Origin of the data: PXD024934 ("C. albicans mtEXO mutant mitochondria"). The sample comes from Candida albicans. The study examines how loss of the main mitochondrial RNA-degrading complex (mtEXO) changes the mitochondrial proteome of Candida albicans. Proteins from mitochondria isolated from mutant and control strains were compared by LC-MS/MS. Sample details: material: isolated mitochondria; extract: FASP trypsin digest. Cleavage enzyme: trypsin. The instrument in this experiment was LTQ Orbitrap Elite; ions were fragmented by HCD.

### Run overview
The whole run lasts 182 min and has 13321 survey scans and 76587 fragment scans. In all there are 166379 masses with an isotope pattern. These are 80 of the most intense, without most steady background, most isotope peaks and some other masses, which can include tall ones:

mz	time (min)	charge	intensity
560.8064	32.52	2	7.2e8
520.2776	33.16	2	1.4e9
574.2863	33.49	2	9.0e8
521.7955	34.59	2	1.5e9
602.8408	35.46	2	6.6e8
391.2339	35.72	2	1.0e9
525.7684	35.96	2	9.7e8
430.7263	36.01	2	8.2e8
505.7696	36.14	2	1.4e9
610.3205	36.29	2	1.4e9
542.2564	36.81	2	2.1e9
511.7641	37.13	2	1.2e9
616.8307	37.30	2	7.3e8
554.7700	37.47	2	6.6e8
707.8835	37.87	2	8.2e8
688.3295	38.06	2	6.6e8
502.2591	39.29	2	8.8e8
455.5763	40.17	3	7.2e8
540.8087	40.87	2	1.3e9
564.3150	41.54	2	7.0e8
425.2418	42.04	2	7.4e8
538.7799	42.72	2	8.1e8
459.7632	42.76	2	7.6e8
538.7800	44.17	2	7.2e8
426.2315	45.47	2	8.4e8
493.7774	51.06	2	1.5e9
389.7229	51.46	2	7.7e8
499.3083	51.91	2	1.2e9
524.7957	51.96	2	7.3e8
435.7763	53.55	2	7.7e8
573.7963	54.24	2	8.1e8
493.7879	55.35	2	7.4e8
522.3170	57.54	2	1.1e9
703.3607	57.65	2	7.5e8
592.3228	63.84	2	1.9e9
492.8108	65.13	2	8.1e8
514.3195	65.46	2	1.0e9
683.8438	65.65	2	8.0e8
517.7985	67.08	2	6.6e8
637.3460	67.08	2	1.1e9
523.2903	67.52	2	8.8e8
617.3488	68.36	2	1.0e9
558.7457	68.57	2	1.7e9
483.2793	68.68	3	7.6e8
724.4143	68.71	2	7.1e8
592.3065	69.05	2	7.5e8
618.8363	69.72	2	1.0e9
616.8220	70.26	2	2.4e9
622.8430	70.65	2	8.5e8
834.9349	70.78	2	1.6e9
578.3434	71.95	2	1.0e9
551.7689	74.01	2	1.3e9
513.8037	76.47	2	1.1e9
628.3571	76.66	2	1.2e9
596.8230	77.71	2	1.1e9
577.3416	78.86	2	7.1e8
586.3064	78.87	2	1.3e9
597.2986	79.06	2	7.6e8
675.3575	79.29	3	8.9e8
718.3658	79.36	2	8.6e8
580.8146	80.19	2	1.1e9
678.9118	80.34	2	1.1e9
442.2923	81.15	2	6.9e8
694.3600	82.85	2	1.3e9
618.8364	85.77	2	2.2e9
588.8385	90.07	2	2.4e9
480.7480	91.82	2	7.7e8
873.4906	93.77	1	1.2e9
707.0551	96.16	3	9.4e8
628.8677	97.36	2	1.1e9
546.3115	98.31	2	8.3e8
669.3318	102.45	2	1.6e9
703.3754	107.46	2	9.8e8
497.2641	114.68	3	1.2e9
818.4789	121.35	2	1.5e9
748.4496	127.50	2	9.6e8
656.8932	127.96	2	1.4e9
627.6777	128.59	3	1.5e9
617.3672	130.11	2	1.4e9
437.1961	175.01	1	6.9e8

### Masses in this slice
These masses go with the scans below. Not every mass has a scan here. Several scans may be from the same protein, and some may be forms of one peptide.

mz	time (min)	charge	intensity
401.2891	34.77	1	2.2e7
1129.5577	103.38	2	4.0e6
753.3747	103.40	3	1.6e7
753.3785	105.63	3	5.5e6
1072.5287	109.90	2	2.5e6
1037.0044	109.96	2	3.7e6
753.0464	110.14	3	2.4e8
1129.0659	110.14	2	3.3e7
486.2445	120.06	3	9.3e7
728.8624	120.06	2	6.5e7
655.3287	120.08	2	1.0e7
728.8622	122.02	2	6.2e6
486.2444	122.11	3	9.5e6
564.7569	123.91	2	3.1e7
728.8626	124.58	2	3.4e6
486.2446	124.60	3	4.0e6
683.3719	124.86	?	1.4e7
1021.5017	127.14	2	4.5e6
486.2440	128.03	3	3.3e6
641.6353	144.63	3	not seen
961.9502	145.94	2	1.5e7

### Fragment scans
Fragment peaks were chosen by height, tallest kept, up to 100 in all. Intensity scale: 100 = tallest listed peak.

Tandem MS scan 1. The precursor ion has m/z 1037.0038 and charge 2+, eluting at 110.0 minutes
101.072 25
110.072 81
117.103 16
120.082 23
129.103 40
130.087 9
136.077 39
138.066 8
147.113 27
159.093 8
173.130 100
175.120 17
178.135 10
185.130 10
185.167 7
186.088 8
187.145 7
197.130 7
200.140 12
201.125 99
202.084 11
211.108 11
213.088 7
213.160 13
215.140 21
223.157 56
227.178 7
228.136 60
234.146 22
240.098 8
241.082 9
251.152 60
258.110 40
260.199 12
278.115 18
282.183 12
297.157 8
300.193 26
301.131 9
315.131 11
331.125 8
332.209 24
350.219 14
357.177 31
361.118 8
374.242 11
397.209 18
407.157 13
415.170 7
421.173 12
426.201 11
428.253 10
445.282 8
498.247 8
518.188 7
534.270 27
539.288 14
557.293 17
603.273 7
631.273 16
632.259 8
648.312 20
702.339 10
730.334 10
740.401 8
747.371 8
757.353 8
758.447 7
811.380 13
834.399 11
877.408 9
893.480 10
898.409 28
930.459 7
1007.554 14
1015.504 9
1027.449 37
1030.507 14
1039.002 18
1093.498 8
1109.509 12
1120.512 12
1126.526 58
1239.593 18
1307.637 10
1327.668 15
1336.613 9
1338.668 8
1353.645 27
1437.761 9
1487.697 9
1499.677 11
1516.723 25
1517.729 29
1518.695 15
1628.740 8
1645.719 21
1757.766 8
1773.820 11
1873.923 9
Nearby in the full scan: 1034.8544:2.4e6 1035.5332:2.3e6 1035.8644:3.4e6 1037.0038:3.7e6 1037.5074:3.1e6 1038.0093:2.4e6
Rank 1: SIVQEYNIVESYNHYSK
How sure: high, 99%
Protein: Cytochrome b-c1 complex reductase subunit, mitochondrial (COR1, A0A1D8PP59)
Interpreted peaks: imm(Q) at 101.07, imm(H) at 110.07, y1-H2O at 129.10, y1-NH3 at 130.09, imm(Y) at 136.08, y1 at 147.11, a2 at 173.13, IV-CO internal at 185.17, VQ-CO internal at 200.14, b2 at 201.13, IV internal at 213.16, VQ internal at 228.14, y2 at 234.15, QE-H2O internal at 240.10, QE internal at 258.11, YN internal at 278.12, b3-H2O at 282.18, b3 at 300.19, HY internal at 301.13, VQE internal at 357.18, y3 at 397.21, EYN internal at 407.16, QEY internal at 421.17, b4 at 428.25, y4 at 534.27, b5-H2O at 539.29, b5 at 557.29, y5 at 648.31, b6-H2O at 702.34, y6 at 811.38, b7 at 834.40, y7 at 898.41, b8-NH3 at 930.46, y8 at 1027.45, y9-NH3 at 1109.51, y9 at 1126.53, y10 at 1239.59, y11-NH3 at 1336.61, y11 at 1353.65, y12-NH3 at 1499.68, y12 at 1516.72, y12 iso1 at 1517.73, y13-NH3 at 1628.74, y14 at 1773.82

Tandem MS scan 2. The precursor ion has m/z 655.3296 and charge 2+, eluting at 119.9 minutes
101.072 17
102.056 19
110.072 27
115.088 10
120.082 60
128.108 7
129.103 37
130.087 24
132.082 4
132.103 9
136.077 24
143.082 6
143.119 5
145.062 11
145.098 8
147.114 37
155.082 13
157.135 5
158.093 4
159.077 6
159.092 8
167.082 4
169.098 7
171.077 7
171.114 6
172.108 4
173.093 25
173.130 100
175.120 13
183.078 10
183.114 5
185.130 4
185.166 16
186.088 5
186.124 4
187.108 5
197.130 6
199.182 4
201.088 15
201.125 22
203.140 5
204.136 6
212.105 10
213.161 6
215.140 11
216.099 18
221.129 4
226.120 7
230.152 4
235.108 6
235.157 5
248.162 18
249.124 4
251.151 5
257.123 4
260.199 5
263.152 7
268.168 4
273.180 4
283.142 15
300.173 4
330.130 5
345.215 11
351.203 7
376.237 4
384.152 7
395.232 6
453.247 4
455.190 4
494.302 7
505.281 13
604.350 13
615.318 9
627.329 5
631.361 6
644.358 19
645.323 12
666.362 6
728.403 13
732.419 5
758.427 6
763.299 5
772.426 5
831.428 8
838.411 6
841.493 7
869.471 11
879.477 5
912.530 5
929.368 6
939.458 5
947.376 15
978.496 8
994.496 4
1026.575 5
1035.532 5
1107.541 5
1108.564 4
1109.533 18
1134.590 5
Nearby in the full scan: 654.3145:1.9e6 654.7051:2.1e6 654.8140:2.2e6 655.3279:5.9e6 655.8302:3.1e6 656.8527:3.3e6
Rank 1: TVDDFTHFSLK
How sure: high, 99%
Protein: Cytochrome b-c1 complex reductase subunit, mitochondrial (COR1, A0A1D8PP59)
Interpreted peaks: imm(H) at 110.07, imm(F) at 120.08, y1-H2O at 129.10, y1-NH3 at 130.09, y1 at 147.11, a2 at 173.13, b2-H2O at 183.11, b2 at 201.13, y2 at 260.20, VDD internal at 330.13, y4 at 494.30, y5 at 631.36, y7 at 879.48, y8 at 994.50, y9 at 1109.53

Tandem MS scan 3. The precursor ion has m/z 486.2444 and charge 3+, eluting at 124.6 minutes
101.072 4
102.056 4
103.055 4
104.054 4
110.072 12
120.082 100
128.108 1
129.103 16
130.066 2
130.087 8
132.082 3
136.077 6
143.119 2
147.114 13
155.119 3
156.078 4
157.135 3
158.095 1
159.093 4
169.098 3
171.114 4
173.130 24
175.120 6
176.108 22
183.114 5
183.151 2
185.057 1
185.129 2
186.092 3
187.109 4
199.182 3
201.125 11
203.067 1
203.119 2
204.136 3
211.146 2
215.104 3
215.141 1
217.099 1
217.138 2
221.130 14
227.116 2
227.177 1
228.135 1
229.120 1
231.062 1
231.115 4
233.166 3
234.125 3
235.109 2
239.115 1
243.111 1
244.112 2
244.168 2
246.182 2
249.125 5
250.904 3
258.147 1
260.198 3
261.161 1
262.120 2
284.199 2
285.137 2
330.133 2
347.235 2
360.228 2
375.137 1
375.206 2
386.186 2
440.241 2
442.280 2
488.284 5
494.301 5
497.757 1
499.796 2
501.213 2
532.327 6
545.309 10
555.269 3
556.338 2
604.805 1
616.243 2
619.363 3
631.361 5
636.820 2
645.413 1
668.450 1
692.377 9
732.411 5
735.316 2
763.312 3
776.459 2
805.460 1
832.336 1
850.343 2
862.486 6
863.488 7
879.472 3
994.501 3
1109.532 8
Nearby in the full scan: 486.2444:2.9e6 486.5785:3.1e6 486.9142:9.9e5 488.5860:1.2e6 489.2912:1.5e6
Relative to scan 2, this peptide measures about 147.07 Da heavier. The peaks in common include scan 2's y1, y2, y4, y5, y7, y8 and y9.
Rank 1: FTVDDFTHFSLK
How sure: high, 99%
Protein: Cytochrome b-c1 complex reductase subunit, mitochondrial (COR1, A0A1D8PP59)
Interpreted peaks: imm(H) at 110.07, imm(F) at 120.08, y1-H2O at 129.10, y1-NH3 at 130.09, y1 at 147.11, TV-CO internal at 173.13, TV-H2O internal at 183.11, VD-CO internal at 187.11, TV internal at 201.13, DD-CO internal at 203.07, VD internal at 215.10, FS-H2O internal at 217.10, a2 at 221.13, DD internal at 231.06, b2-H2O at 231.12, FS internal at 235.11, TH internal at 239.12, b2 at 249.13, y2 at 260.20, HF internal at 285.14, VDD internal at 330.13, y3 at 347.24, FTH internal at 386.19, y7 2+ at 440.24, y4 at 494.30, y8 2+ at 497.76, DFTH internal at 501.21, y9 2+ at 555.27, y10 2+ at 604.81, y5 at 631.36, y6 at 732.41, y7 at 879.47, y8 at 994.50, y9 at 1109.53

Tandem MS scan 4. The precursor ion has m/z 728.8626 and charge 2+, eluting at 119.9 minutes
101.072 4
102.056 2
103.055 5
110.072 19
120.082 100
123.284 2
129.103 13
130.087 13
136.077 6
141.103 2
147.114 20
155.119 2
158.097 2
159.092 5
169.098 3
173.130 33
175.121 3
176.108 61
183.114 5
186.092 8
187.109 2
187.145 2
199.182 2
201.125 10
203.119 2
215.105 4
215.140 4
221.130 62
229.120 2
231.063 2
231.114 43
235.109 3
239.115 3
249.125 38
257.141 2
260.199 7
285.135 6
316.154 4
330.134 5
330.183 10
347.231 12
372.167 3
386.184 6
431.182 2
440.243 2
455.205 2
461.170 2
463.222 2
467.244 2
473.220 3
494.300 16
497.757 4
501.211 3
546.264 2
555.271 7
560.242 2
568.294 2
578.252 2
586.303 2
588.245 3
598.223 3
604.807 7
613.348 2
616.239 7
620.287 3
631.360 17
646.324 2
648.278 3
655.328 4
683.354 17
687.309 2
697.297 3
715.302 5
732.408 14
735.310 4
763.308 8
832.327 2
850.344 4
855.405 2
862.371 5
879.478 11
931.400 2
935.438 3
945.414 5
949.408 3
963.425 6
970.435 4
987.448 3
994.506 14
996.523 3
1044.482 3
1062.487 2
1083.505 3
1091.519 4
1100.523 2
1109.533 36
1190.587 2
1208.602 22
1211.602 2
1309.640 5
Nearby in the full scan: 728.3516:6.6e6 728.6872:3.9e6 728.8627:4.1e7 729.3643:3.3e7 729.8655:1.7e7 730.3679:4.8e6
The same neutral mass as scan 3, at another charge, but 5 min earlier. Recurring here: that scan's y6, y7, y7 2+, y8, y8 2+, y9, y9 2+ and y10 2+.
Rank 1: FTVDDFTHFSLK
How sure: high, 99%
Protein: Cytochrome b-c1 complex reductase subunit, mitochondrial (COR1, A0A1D8PP59)
Interpreted peaks: imm(H) at 110.07, imm(F) at 120.08, y1-H2O at 129.10, y1-NH3 at 130.09, y1 at 147.11, TV-CO internal at 173.13, TV-H2O internal at 183.11, VD-CO internal at 187.11, TV internal at 201.13, VD internal at 215.11, a2 at 221.13, DD internal at 231.06, b2-H2O at 231.11, FS internal at 235.11, TH internal at 239.12, b2 at 249.13, HF-CO internal at 257.14, y2 at 260.20, HF internal at 285.14, TVD internal at 316.15, VDD internal at 330.13, b3-H2O at 330.18, y3 at 347.23, HFS internal at 372.17, FTH internal at 386.18, TVDD internal at 431.18, y7 2+ at 440.24, b4 at 463.22, THFS internal at 473.22, y4 at 494.30, y8 2+ at 497.76, DFTH internal at 501.21, y9-H2O 2+ at 546.26, y9 2+ at 555.27, b5-H2O at 560.24, b5 at 578.25, y10 2+ at 604.81, y5-H2O at 613.35, y5 at 631.36, y11-H2O 2+ at 646.32, y11 2+ at 655.33, y6 at 732.41, y7 at 879.48, a8 at 935.44, b8-H2O at 945.41, b8 at 963.43, y8 at 994.51, y9-H2O at 1091.52, y9 at 1109.53, y10-H2O at 1190.59, y10 at 1208.60, y11 at 1309.64

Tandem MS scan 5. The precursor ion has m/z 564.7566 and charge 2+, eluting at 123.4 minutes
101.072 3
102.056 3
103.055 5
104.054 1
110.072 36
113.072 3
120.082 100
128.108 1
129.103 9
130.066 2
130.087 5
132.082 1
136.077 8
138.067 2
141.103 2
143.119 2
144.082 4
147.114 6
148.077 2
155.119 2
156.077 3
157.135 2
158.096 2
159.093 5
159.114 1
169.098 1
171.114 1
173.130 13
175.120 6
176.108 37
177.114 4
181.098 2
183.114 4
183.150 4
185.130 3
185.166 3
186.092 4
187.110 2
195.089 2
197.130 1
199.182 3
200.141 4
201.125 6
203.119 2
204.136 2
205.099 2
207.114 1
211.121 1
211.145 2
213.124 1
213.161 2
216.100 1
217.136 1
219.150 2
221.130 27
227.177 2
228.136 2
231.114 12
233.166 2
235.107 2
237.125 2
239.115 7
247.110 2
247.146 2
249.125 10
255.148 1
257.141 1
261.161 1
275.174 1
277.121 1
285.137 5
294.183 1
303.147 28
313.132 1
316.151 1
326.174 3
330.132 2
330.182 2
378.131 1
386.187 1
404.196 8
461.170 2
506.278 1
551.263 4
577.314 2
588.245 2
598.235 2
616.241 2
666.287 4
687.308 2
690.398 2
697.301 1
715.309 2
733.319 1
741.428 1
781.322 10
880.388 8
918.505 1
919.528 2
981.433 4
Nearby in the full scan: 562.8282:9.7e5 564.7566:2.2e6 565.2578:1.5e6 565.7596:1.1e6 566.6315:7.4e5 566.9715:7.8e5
Compared with scan 4, this peptide measures about 328.21 Da lighter. Shared peaks include scan 4's b2. Moved by the same mass: that scan's y5 to 303.15 (y2 here), y6 to 404.20 (y3 here), y7 to 551.26 (y4 here), y8 to 666.29 (y5 here), y9 to 781.32 (y6 here).
Rank 1: FTVDDFTHF
How sure: high, 99%
Protein: Cytochrome b-c1 complex reductase subunit, mitochondrial (COR1, A0A1D8PP59)
Interpreted peaks: imm(H) at 110.07, imm(F) at 120.08, y1-H2O at 148.08, TV-CO internal at 173.13, TV-H2O internal at 183.11, TV internal at 201.13, TH-CO internal at 211.12, a2 at 221.13, b2-H2O at 231.11, TH internal at 239.12, b2 at 249.13, y2-H2O at 285.14, y2 at 303.15, TVD internal at 316.15, VDD internal at 330.13, b3-H2O at 330.18, DDF internal at 378.13, y3-H2O at 386.19, y3 at 404.20, y4 at 551.26, y5 at 666.29, y6 at 781.32, y7 at 880.39, y8 at 981.43

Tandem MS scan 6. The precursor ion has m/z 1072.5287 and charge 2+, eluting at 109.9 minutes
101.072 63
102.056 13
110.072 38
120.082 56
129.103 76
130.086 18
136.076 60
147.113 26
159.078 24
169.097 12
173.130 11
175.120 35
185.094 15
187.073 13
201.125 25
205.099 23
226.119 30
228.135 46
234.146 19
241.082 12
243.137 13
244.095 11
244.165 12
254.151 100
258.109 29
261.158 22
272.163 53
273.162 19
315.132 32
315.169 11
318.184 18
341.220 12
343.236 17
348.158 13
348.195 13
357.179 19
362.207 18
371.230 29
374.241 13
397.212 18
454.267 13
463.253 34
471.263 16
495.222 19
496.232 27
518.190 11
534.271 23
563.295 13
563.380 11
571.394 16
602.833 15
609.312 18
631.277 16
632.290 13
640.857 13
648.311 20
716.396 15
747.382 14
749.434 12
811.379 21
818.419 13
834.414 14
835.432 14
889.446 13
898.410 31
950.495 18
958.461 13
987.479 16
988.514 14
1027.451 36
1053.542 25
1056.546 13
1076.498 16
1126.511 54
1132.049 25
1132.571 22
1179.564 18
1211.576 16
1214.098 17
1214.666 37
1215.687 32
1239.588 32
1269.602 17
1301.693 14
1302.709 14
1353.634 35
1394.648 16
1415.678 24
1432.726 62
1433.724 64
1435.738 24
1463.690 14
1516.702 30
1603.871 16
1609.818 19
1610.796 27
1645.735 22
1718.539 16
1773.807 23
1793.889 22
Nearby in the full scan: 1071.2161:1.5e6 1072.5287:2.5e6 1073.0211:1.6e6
Relative to scan 1, this peptide measures about 71.05 Da heavier. Recurring here: scan 1's y6, y7, y8, y9, y10, y11, y12 and y14.
Rank 1: ASIVQEYNIVESYNHYSK
How sure: high, 99%
Protein: Cytochrome b-c1 complex reductase subunit, mitochondrial (COR1, A0A1D8PP59)
Interpreted peaks: imm(Q) at 101.07, imm(E) at 102.06, imm(H) at 110.07, y1-H2O at 129.10, y1-NH3 at 130.09, imm(Y) at 136.08, y1 at 147.11, b2 at 159.08, y2 at 234.15, a3 at 244.17, b3-H2O at 254.15, b3 at 272.16, IVQ internal at 341.22, a4 at 343.24, VQE internal at 357.18, b4 at 371.23, y3 at 397.21, y4 at 534.27, y5-NH3 at 631.28, y5 at 648.31, y6 at 811.38, y7 at 898.41, y8 at 1027.45, y9 at 1126.51, y10 at 1239.59, y11 at 1353.63, y12 at 1516.70, b14 at 1610.80, y13 at 1645.74, y14 at 1773.81

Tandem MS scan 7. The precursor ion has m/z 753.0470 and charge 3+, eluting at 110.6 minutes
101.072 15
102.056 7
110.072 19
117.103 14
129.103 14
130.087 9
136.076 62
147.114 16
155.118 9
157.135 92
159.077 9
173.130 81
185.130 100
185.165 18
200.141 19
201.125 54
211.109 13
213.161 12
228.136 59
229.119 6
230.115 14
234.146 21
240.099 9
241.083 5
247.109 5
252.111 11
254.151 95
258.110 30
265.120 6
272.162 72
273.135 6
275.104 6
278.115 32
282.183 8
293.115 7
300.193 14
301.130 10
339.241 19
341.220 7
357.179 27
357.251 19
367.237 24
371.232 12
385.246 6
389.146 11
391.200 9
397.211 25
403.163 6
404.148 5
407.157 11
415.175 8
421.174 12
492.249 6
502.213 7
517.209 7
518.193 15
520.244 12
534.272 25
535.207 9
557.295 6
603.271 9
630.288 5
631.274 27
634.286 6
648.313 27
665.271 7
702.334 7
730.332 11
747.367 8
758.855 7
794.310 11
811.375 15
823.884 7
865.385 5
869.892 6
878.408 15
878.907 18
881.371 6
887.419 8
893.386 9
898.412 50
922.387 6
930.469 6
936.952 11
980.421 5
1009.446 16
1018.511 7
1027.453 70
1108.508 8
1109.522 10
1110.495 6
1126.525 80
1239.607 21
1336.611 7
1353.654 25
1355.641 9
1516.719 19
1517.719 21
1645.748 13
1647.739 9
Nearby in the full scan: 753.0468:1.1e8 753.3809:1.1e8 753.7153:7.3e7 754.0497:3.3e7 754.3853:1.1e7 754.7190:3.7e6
Against scan 6, the neutral mass is about 113.08 Da heavier. The peaks in common include scan 6's y6, y7, y8, y9, y10, y11, y12 and y13. Shifted by that mass: that scan's b2 to 272.16 (b3 here), b3 to 385.25 (b4 here).
Rank 1: LASIVQEYNIVESYNHYSK
How sure: high, 99%
Protein: Cytochrome b-c1 complex reductase subunit, mitochondrial (COR1, A0A1D8PP59)
Interpreted peaks: imm(Q) at 101.07, imm(E) at 102.06, imm(H) at 110.07, y1-H2O at 129.10, y1-NH3 at 130.09, imm(Y) at 136.08, y1 at 147.11, a2 at 157.14, AS internal at 159.08, SI-CO internal at 173.13, b2 at 185.13, IV-CO internal at 185.17, VQ-CO internal at 200.14, SI internal at 201.13, VE-H2O internal at 211.11, IV internal at 213.16, VQ internal at 228.14, VE internal at 229.12, QE-CO internal at 230.12, y2 at 234.15, QE-H2O internal at 240.10, NH internal at 252.11, b3-H2O at 254.15, QE internal at 258.11, EY-CO internal at 265.12, b3 at 272.16, HY-CO internal at 273.14, EY-H2O internal at 275.10, YN internal at 278.12, SIV-H2O internal at 282.18, EY internal at 293.12, SIV internal at 300.19, HY internal at 301.13, IVQ internal at 341.22, VQE internal at 357.18, a4 at 357.25, b4-H2O at 367.24, ASIV internal at 371.23, b4 at 385.25, EYN-H2O internal at 389.15, YNI internal at 391.20, y3 at 397.21, QEY-H2O internal at 403.16, EYN internal at 407.16, YNH internal at 415.18, QEY internal at 421.17, VQEY internal at 520.24, y4 at 534.27, y5 at 648.31, precursor-NH3 3+ at 747.37, y12 2+ at 758.86, y6 at 811.38, y14-H2O 2+ at 878.41, y14-NH3 2+ at 878.91, y14 2+ at 887.42, y7 at 898.41, y15 2+ at 936.95, y8-H2O at 1009.45, y8 at 1027.45, y9-H2O at 1108.51, y9 at 1126.53, y10 at 1239.61, y11 at 1353.65, y12 at 1516.72, y12 iso1 at 1517.72, y13 at 1645.75

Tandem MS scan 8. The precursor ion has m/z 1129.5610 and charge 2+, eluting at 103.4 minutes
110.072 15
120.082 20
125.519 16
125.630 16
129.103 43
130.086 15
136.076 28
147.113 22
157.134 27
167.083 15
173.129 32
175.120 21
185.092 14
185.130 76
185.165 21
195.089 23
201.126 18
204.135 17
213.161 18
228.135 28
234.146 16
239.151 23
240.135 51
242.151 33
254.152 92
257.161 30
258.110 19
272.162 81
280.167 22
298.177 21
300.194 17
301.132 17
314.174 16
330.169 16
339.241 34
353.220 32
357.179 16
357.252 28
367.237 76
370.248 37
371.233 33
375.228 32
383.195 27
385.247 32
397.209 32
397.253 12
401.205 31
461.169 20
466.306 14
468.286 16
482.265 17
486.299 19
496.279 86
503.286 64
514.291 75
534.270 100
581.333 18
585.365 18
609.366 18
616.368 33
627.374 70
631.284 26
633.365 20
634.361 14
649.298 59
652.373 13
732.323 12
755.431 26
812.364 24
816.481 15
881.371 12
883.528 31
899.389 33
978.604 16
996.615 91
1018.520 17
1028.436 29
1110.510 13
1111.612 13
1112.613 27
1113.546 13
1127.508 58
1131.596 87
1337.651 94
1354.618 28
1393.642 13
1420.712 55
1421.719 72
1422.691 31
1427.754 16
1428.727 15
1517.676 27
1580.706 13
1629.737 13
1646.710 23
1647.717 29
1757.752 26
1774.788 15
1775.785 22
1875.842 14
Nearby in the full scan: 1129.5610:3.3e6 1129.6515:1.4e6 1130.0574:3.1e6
Relative to scan 7, the neutral mass is about 0.99 Da heavier. Recurring here: that scan's b2, b3, b4, y1, y2, y3 and y4. Moved by the same mass: that scan's y5 to 649.30, y6 to 812.36, y7 to 899.39, y8 to 1028.44, y9 to 1127.51.
Rank 1: LASIVQEYNIVESYN(+0.98)HYSK
How sure: high, 99%
Protein: Cytochrome b-c1 complex reductase subunit, mitochondrial (COR1, A0A1D8PP59)
Interpreted peaks: imm(H) at 110.07, y1-H2O at 129.10, y1-NH3 at 130.09, imm(Y) at 136.08, y1 at 147.11, a2 at 157.13, b2 at 185.13, y2 at 234.15, b3-H2O at 254.15, b3 at 272.16, SIV internal at 300.19, VQE internal at 357.18, a4 at 357.25, b4-H2O at 367.24, ASIV internal at 371.23, b4 at 385.25, y3 at 397.21, b5-H2O at 466.31, y4 at 534.27, y5-H2O at 631.28, y5 at 649.30, y6 at 812.36, y7-H2O at 881.37, y7 at 899.39, b9 at 1018.52, y8 at 1028.44, y9 at 1127.51, b10 at 1131.60, y11 at 1354.62, b13-H2O at 1428.73, y12 at 1517.68, y13-NH3 at 1629.74, y14-NH3 at 1757.75, y14 at 1774.79, y14 iso1 at 1775.79

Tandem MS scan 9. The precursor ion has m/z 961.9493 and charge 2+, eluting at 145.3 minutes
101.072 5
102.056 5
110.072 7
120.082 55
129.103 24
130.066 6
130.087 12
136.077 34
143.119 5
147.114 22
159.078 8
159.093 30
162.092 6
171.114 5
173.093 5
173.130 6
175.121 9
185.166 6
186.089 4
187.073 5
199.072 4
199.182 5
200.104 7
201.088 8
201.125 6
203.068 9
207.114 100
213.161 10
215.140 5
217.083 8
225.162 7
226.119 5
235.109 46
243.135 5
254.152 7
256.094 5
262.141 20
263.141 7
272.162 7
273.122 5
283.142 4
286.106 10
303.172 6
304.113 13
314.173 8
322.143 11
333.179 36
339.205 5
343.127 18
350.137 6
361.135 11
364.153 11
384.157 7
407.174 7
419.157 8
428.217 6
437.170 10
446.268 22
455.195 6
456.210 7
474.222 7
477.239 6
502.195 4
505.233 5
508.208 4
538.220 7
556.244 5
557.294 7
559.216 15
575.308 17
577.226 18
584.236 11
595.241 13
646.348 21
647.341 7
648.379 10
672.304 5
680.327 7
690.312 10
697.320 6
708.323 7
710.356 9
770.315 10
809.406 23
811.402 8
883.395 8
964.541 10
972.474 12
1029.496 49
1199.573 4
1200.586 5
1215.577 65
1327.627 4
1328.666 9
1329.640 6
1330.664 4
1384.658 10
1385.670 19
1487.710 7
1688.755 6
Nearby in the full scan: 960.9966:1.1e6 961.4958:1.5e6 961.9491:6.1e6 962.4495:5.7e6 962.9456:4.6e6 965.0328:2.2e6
Rank 1: SFSDTGIWGYYAEIADK
How sure: high, 99%
Protein: Cytochrome b-c1 complex reductase subunit, mitochondrial (COR1, A0A1D8PP59)
Interpreted peaks: imm(E) at 102.06, imm(F) at 120.08, y1-H2O at 129.10, y1-NH3 at 130.09, imm(Y) at 136.08, GI-CO internal at 143.12, y1 at 147.11, TG internal at 159.08, imm(W) at 159.09, GI internal at 171.11, AE-CO internal at 173.09, AD internal at 187.07, DT-H2O internal at 199.07, AE internal at 201.09, SD internal at 203.07, a2 at 207.11, EI-CO internal at 215.14, DT internal at 217.08, b2 at 235.11, EI internal at 243.14, TGI-H2O internal at 254.15, y2 at 262.14, TGI internal at 272.16, AEI internal at 314.17, b3 at 322.14, y3 at 333.18, FSD internal at 350.14, SDTG internal at 361.14, YAE internal at 364.15, GYY internal at 384.16, WGY internal at 407.17, b4-H2O at 419.16, b4 at 437.17, y4 at 446.27, GYYA internal at 455.20, YAEI internal at 477.24, b5 at 538.22, y5-H2O at 557.29, y5 at 575.31, b6-H2O at 577.23, b6 at 595.24, y6 at 646.35, a7 at 680.33, b7-H2O at 690.31, b7 at 708.32, y7 at 809.41, y8 at 972.47, y9 at 1029.50, y10 at 1215.58, y11 at 1328.67, y12 at 1385.67

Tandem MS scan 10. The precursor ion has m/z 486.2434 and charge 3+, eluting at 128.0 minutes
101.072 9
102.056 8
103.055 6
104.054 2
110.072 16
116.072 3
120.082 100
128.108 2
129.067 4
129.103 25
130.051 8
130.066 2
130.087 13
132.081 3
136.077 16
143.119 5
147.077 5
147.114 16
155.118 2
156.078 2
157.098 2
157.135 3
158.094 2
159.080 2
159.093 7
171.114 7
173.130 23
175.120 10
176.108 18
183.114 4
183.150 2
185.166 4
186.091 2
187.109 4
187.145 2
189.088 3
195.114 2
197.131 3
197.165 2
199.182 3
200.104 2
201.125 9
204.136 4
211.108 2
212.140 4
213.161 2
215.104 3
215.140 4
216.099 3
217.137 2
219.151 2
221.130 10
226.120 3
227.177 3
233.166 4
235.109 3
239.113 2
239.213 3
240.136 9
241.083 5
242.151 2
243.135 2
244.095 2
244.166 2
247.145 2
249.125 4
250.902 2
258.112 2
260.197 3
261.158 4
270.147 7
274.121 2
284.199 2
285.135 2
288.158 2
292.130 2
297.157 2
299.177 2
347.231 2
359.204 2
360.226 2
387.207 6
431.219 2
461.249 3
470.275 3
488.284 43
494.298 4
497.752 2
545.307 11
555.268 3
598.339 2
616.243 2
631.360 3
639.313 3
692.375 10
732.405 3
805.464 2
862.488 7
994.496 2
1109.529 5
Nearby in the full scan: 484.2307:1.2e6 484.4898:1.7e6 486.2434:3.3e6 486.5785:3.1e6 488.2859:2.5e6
Same neutral mass as scan 4, in a different charge state, but 8 min later. Shared peaks include scan 4's y3, y4, y5, y6, y8, y8 2+, y9 and y9 2+.
Rank 1: FTVDDFTHFSLK
How sure: high, 99%
Protein: Cytochrome b-c1 complex reductase subunit, mitochondrial (COR1, A0A1D8PP59)
Interpreted peaks: imm(H) at 110.07, imm(F) at 120.08, y1-H2O at 129.10, y1-NH3 at 130.09, y1 at 147.11, a2 at 221.13, b2 at 249.13, y2 at 260.20, y3 at 347.23, y4 at 494.30, y8 2+ at 497.75, y9 2+ at 555.27, y5 at 631.36, y6 at 732.41, y8 at 994.50, y9 at 1109.53

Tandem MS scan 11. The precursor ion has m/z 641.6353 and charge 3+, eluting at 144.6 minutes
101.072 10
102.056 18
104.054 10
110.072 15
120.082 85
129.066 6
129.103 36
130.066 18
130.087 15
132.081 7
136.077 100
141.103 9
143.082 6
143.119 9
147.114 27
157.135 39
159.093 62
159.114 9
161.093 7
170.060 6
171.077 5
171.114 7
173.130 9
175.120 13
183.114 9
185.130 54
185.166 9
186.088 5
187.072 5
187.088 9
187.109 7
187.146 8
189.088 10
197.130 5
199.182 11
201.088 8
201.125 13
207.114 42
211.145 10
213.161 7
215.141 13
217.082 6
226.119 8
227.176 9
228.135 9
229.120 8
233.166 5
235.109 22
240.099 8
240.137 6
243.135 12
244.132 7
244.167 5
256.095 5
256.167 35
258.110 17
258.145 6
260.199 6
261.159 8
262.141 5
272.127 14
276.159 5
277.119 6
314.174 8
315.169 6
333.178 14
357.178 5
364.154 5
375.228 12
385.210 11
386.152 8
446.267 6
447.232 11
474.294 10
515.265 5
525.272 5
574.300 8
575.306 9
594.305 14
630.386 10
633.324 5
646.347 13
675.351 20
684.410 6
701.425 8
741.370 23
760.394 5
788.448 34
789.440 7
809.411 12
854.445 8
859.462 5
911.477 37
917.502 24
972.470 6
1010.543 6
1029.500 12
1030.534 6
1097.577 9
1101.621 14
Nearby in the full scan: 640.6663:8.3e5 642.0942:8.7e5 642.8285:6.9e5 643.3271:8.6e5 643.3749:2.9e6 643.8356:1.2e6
Same neutral mass as scan 9, at another charge. The peaks in common include that scan's y2, y3, y4, y5, y6, y7, y8 and y9.
Rank 1: SFSDTGIWGYYAEIADK
How sure: high, 99%
Protein: Cytochrome b-c1 complex reductase subunit, mitochondrial (COR1, A0A1D8PP59)
Interpreted peaks: imm(E) at 102.06, imm(F) at 120.08, y1-H2O at 129.10, y1-NH3 at 130.09, imm(Y) at 136.08, y1 at 147.11, imm(W) at 159.09, a2 at 207.11, b2 at 235.11, y2-H2O at 244.13, y2 at 262.14, AEI internal at 314.17, y3-H2O at 315.17, y3 at 333.18, YAE internal at 364.15, AEIA internal at 385.21, y4 at 446.27, y5 at 575.31, y6 at 646.35, y7 at 809.41, y8 at 972.47, y9 at 1029.50

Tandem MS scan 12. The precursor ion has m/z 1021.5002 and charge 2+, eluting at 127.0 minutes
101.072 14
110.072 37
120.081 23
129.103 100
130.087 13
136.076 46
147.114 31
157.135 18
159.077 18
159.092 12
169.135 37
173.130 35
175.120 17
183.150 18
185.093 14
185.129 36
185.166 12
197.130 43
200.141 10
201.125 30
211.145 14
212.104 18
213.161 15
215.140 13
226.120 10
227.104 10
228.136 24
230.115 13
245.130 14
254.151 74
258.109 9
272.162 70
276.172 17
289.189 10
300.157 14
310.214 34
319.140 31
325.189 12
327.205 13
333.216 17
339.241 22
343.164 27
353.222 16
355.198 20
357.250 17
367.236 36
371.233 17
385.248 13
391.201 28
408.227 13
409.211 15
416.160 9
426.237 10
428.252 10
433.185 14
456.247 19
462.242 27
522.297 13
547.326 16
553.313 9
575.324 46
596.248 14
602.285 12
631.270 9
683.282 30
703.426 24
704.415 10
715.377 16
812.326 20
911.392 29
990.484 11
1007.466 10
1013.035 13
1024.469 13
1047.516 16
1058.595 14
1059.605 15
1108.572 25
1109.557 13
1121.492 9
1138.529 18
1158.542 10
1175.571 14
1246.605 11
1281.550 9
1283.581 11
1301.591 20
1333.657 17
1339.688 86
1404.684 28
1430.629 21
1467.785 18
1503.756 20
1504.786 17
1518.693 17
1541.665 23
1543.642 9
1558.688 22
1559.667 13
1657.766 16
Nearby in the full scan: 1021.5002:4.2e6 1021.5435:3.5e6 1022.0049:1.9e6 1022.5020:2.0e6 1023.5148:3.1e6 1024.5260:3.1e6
Compared with scan 7, the neutral mass is about 215.13 Da lighter. Recurring here: that scan's b2, b3 and b4. Shifted by that mass: scan 7's y4 to 319.14 (y2 here), y5 to 433.19 (y3 here), y6 to 596.25 (y4 here), y7 to 683.28 (y5 here), y8 to 812.33 (y6 here).
Rank 1: LASIVQEYNIVESYNHY
How sure: high, 99%
Protein: Cytochrome b-c1 complex reductase subunit, mitochondrial (COR1, A0A1D8PP59)
Interpreted peaks: imm(Q) at 101.07, imm(H) at 110.07, imm(Y) at 136.08, a2 at 157.14, b2 at 185.13, b3-H2O at 254.15, b3 at 272.16, y2 at 319.14, NIV internal at 327.21, a4 at 357.25, b4-H2O at 367.24, ASIV internal at 371.23, b4 at 385.25, YNI internal at 391.20, y3-NH3 at 416.16, SIVQ internal at 428.25, y3 at 433.19, NIVE internal at 456.25, y4 at 596.25, y5 at 683.28, y6 at 812.33, y7 at 911.39, y8 at 1024.47, y9-NH3 at 1121.49, y9 at 1138.53, y10-H2O at 1283.58, y10 at 1301.59, y11 at 1430.63, y12-NH3 at 1541.67, y12 at 1558.69, y13 at 1657.77

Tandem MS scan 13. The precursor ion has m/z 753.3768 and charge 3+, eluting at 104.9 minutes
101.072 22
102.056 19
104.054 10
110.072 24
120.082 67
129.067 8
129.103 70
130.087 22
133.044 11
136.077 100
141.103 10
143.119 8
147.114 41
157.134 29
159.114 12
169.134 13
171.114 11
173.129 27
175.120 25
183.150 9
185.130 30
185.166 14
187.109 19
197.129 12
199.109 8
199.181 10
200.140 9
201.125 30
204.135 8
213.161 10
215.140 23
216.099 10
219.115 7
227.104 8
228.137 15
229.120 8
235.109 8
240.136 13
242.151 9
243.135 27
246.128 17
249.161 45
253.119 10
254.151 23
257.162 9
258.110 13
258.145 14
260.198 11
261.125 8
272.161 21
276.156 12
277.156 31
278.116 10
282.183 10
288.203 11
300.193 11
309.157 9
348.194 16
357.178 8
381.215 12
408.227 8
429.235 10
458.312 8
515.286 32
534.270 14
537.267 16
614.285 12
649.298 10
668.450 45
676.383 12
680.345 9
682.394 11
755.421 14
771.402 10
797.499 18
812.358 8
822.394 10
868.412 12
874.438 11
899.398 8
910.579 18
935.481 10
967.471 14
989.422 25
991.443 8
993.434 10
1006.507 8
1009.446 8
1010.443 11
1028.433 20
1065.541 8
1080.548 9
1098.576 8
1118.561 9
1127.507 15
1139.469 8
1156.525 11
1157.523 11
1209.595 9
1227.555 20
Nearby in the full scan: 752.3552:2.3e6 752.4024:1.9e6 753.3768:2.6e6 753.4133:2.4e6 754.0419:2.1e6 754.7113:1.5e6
The same neutral mass as scan 8, in a different charge state. The peaks in common include that scan's b3, y1, y4, y5, y6, y7, y8 and y9.
Rank 1: LASIVQEYNIVESYN(+0.98)HYSK
How sure: high, 99%
Protein: Cytochrome b-c1 complex reductase subunit, mitochondrial (COR1, A0A1D8PP59)
Interpreted peaks: imm(Q) at 101.07, imm(E) at 102.06, imm(H) at 110.07, y1-H2O at 129.10, y1-NH3 at 130.09, imm(Y) at 136.08, y1 at 147.11, a2 at 157.13, b2 at 185.13, y3 2+ at 199.11, b3-H2O at 254.15, b3 at 272.16, SIV-H2O internal at 282.18, SIV internal at 300.19, VQE internal at 357.18, IVES internal at 429.24, y4 at 534.27, y5 at 649.30, y6 at 812.36, y7 at 899.40, y8 at 1028.43, y9 at 1127.51

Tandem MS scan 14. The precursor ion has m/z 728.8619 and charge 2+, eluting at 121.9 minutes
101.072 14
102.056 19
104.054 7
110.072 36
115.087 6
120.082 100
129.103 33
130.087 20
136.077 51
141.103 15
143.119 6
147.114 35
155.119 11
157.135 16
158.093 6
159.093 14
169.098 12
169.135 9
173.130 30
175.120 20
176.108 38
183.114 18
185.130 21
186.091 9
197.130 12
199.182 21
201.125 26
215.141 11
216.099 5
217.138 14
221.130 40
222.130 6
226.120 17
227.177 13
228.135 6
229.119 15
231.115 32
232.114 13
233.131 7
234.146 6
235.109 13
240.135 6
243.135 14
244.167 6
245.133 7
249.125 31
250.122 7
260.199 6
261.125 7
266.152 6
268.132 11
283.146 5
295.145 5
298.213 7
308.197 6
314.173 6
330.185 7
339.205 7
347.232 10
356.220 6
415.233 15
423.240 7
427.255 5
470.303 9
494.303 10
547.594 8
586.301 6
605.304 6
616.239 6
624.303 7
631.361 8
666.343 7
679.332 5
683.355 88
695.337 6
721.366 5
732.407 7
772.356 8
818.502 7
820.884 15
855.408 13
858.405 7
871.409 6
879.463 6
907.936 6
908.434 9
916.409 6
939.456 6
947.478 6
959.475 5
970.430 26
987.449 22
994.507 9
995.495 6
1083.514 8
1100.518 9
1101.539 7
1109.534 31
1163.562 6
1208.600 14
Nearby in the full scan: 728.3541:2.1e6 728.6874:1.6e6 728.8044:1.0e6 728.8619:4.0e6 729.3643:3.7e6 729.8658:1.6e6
Same neutral mass as scan 10, in a different charge state, but 6 min earlier. Recurring here: that scan's y1, y2, y3, y4, y5, y6, y8 and y9.
Rank 1: FTVDDFTHFSLK
How sure: high, 99%
Protein: Cytochrome b-c1 complex reductase subunit, mitochondrial (COR1, A0A1D8PP59)
Interpreted peaks: imm(H) at 110.07, imm(F) at 120.08, y1-H2O at 129.10, y1-NH3 at 130.09, y1 at 147.11, a2 at 221.13, b2-H2O at 231.12, b2 at 249.13, y2 at 260.20, b3-H2O at 330.19, y3 at 347.23, y4 at 494.30, y5 at 631.36, y6 at 732.41, y8 at 994.51, y9 at 1109.53, y10 at 1208.60
Likely interfering peptide: APPLNSDYELIDGDPYFTR (3+), giving b2 at 169.10, y1 at 175.12, b3 at 266.15, y3 at 423.24, y4 at 586.30, y5 at 683.36, b7 at 695.34, y7 at 855.41, b8 at 858.41, y8 at 970.43, b9 at 987.45, y9 at 1083.51

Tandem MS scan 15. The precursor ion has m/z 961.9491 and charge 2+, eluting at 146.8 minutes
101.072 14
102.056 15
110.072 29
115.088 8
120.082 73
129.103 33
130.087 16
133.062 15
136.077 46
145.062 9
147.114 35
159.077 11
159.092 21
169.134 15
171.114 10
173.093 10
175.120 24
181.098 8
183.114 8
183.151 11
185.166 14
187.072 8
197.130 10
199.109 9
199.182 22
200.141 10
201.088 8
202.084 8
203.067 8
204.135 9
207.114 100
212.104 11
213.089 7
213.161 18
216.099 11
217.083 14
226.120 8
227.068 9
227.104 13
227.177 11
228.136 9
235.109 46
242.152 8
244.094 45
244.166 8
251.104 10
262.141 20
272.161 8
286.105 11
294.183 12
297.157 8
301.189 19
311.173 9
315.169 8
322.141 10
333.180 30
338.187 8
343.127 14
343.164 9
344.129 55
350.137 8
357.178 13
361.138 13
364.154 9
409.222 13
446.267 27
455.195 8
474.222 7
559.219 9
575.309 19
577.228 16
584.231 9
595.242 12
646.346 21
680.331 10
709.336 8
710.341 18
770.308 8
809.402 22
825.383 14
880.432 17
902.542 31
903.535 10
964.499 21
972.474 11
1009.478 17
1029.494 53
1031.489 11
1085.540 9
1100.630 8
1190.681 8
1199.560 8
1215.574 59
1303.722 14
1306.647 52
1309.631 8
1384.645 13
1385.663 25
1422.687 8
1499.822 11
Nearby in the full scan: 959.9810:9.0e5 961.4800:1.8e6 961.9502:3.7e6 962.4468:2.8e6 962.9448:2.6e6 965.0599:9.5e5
The same precursor as scan 9, but 2 min later. The peaks in common include scan 9's y3, y4, y5, y6, y7, y8, y9 and y10.
Rank 1: SFSDTGIWGYYAEIADK
How sure: high, 99%
Protein: Cytochrome b-c1 complex reductase subunit, mitochondrial (COR1, A0A1D8PP59)
Interpreted peaks: imm(E) at 102.06, imm(F) at 120.08, y1-H2O at 129.10, y1-NH3 at 130.09, imm(Y) at 136.08, y1 at 147.11, imm(W) at 159.09, a2 at 207.11, b2 at 235.11, y2 at 262.14, TGI internal at 272.16, y3-H2O at 315.17, b3 at 322.14, y3 at 333.18, FSD internal at 350.14, SDTG internal at 361.14, YAE internal at 364.15, y4 at 446.27, GYYA internal at 455.20, y5 at 575.31, b6-H2O at 577.23, b6 at 595.24, y6 at 646.35, y7 at 809.40, y8 at 972.47, y9 at 1029.49, y10 at 1215.57

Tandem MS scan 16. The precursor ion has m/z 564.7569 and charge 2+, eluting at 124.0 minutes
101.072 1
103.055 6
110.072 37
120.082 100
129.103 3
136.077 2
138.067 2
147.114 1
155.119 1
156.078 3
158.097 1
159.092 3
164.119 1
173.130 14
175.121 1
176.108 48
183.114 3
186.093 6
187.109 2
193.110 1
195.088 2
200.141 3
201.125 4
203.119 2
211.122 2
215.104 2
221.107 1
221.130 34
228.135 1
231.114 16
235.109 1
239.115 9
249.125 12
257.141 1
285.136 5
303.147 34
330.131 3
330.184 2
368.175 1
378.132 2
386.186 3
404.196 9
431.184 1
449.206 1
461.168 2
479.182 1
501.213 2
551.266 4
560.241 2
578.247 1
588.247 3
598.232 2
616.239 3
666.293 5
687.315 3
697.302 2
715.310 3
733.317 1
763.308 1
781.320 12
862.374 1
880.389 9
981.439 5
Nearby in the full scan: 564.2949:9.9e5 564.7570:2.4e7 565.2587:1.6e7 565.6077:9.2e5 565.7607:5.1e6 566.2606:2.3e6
The same precursor as scan 5. Recurring here: that scan's b2, y2, y3, y4, y5, y6, y7 and y8.
Rank 1: FTVDDFTHF
How sure: high, 99%
Protein: Cytochrome b-c1 complex reductase subunit, mitochondrial (COR1, A0A1D8PP59)
Interpreted peaks: imm(H) at 110.07, imm(F) at 120.08, TV-CO internal at 173.13, TV-H2O internal at 183.11, VD-CO internal at 187.11, TV internal at 201.13, TH-CO internal at 211.12, VD internal at 215.10, a2 at 221.13, b2-H2O at 231.11, TH internal at 239.12, b2 at 249.13, y2-H2O at 285.14, y2 at 303.15, VDD internal at 330.13, b3-H2O at 330.18, DDF internal at 378.13, y3-H2O at 386.19, y3 at 404.20, DDFT internal at 479.18, DFTH internal at 501.21, y4 at 551.27, b5-H2O at 560.24, b5 at 578.25, y5 at 666.29, y6-H2O at 763.31, y6 at 781.32, y7-H2O at 862.37, y7 at 880.39, y8 at 981.44

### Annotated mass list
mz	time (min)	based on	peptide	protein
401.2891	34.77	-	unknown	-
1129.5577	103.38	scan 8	LASIVQEYNIVESYN(+0.98)HYSK	COR1
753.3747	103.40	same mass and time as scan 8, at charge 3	LASIVQEYNIVESYN(+0.98)HYSK	COR1
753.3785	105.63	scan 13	LASIVQEYNIVESYN(+0.98)HYSK	COR1
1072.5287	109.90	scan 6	ASIVQEYNIVESYNHYSK	COR1
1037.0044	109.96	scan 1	SIVQEYNIVESYNHYSK	COR1
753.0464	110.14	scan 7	LASIVQEYNIVESYNHYSK	COR1
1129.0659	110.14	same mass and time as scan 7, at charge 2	LASIVQEYNIVESYNHYSK	COR1
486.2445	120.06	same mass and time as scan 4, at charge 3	FTVDDFTHFSLK	COR1
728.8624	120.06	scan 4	FTVDDFTHFSLK	COR1
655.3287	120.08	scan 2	TVDDFTHFSLK	COR1
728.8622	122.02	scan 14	FTVDDFTHFSLK	COR1
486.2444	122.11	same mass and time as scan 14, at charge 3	FTVDDFTHFSLK	COR1
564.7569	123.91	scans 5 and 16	FTVDDFTHF	COR1
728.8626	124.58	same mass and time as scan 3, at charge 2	FTVDDFTHFSLK	COR1
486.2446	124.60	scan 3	FTVDDFTHFSLK	COR1
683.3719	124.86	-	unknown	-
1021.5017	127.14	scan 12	LASIVQEYNIVESYNHY	COR1
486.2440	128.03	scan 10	FTVDDFTHFSLK	COR1
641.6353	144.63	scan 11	SFSDTGIWGYYAEIADK	COR1
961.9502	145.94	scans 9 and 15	SFSDTGIWGYYAEIADK	COR1

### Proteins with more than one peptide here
- Scans 1, 2, 3, 4, 5, 6, 7, 8, 9, 10, 11, 12, 13, 14, 15 and 16: 8 peptides of Cytochrome b-c1 complex reductase subunit, mitochondrial (COR1, A0A1D8PP59). These scans cover residues 286-333 of its 439 residues.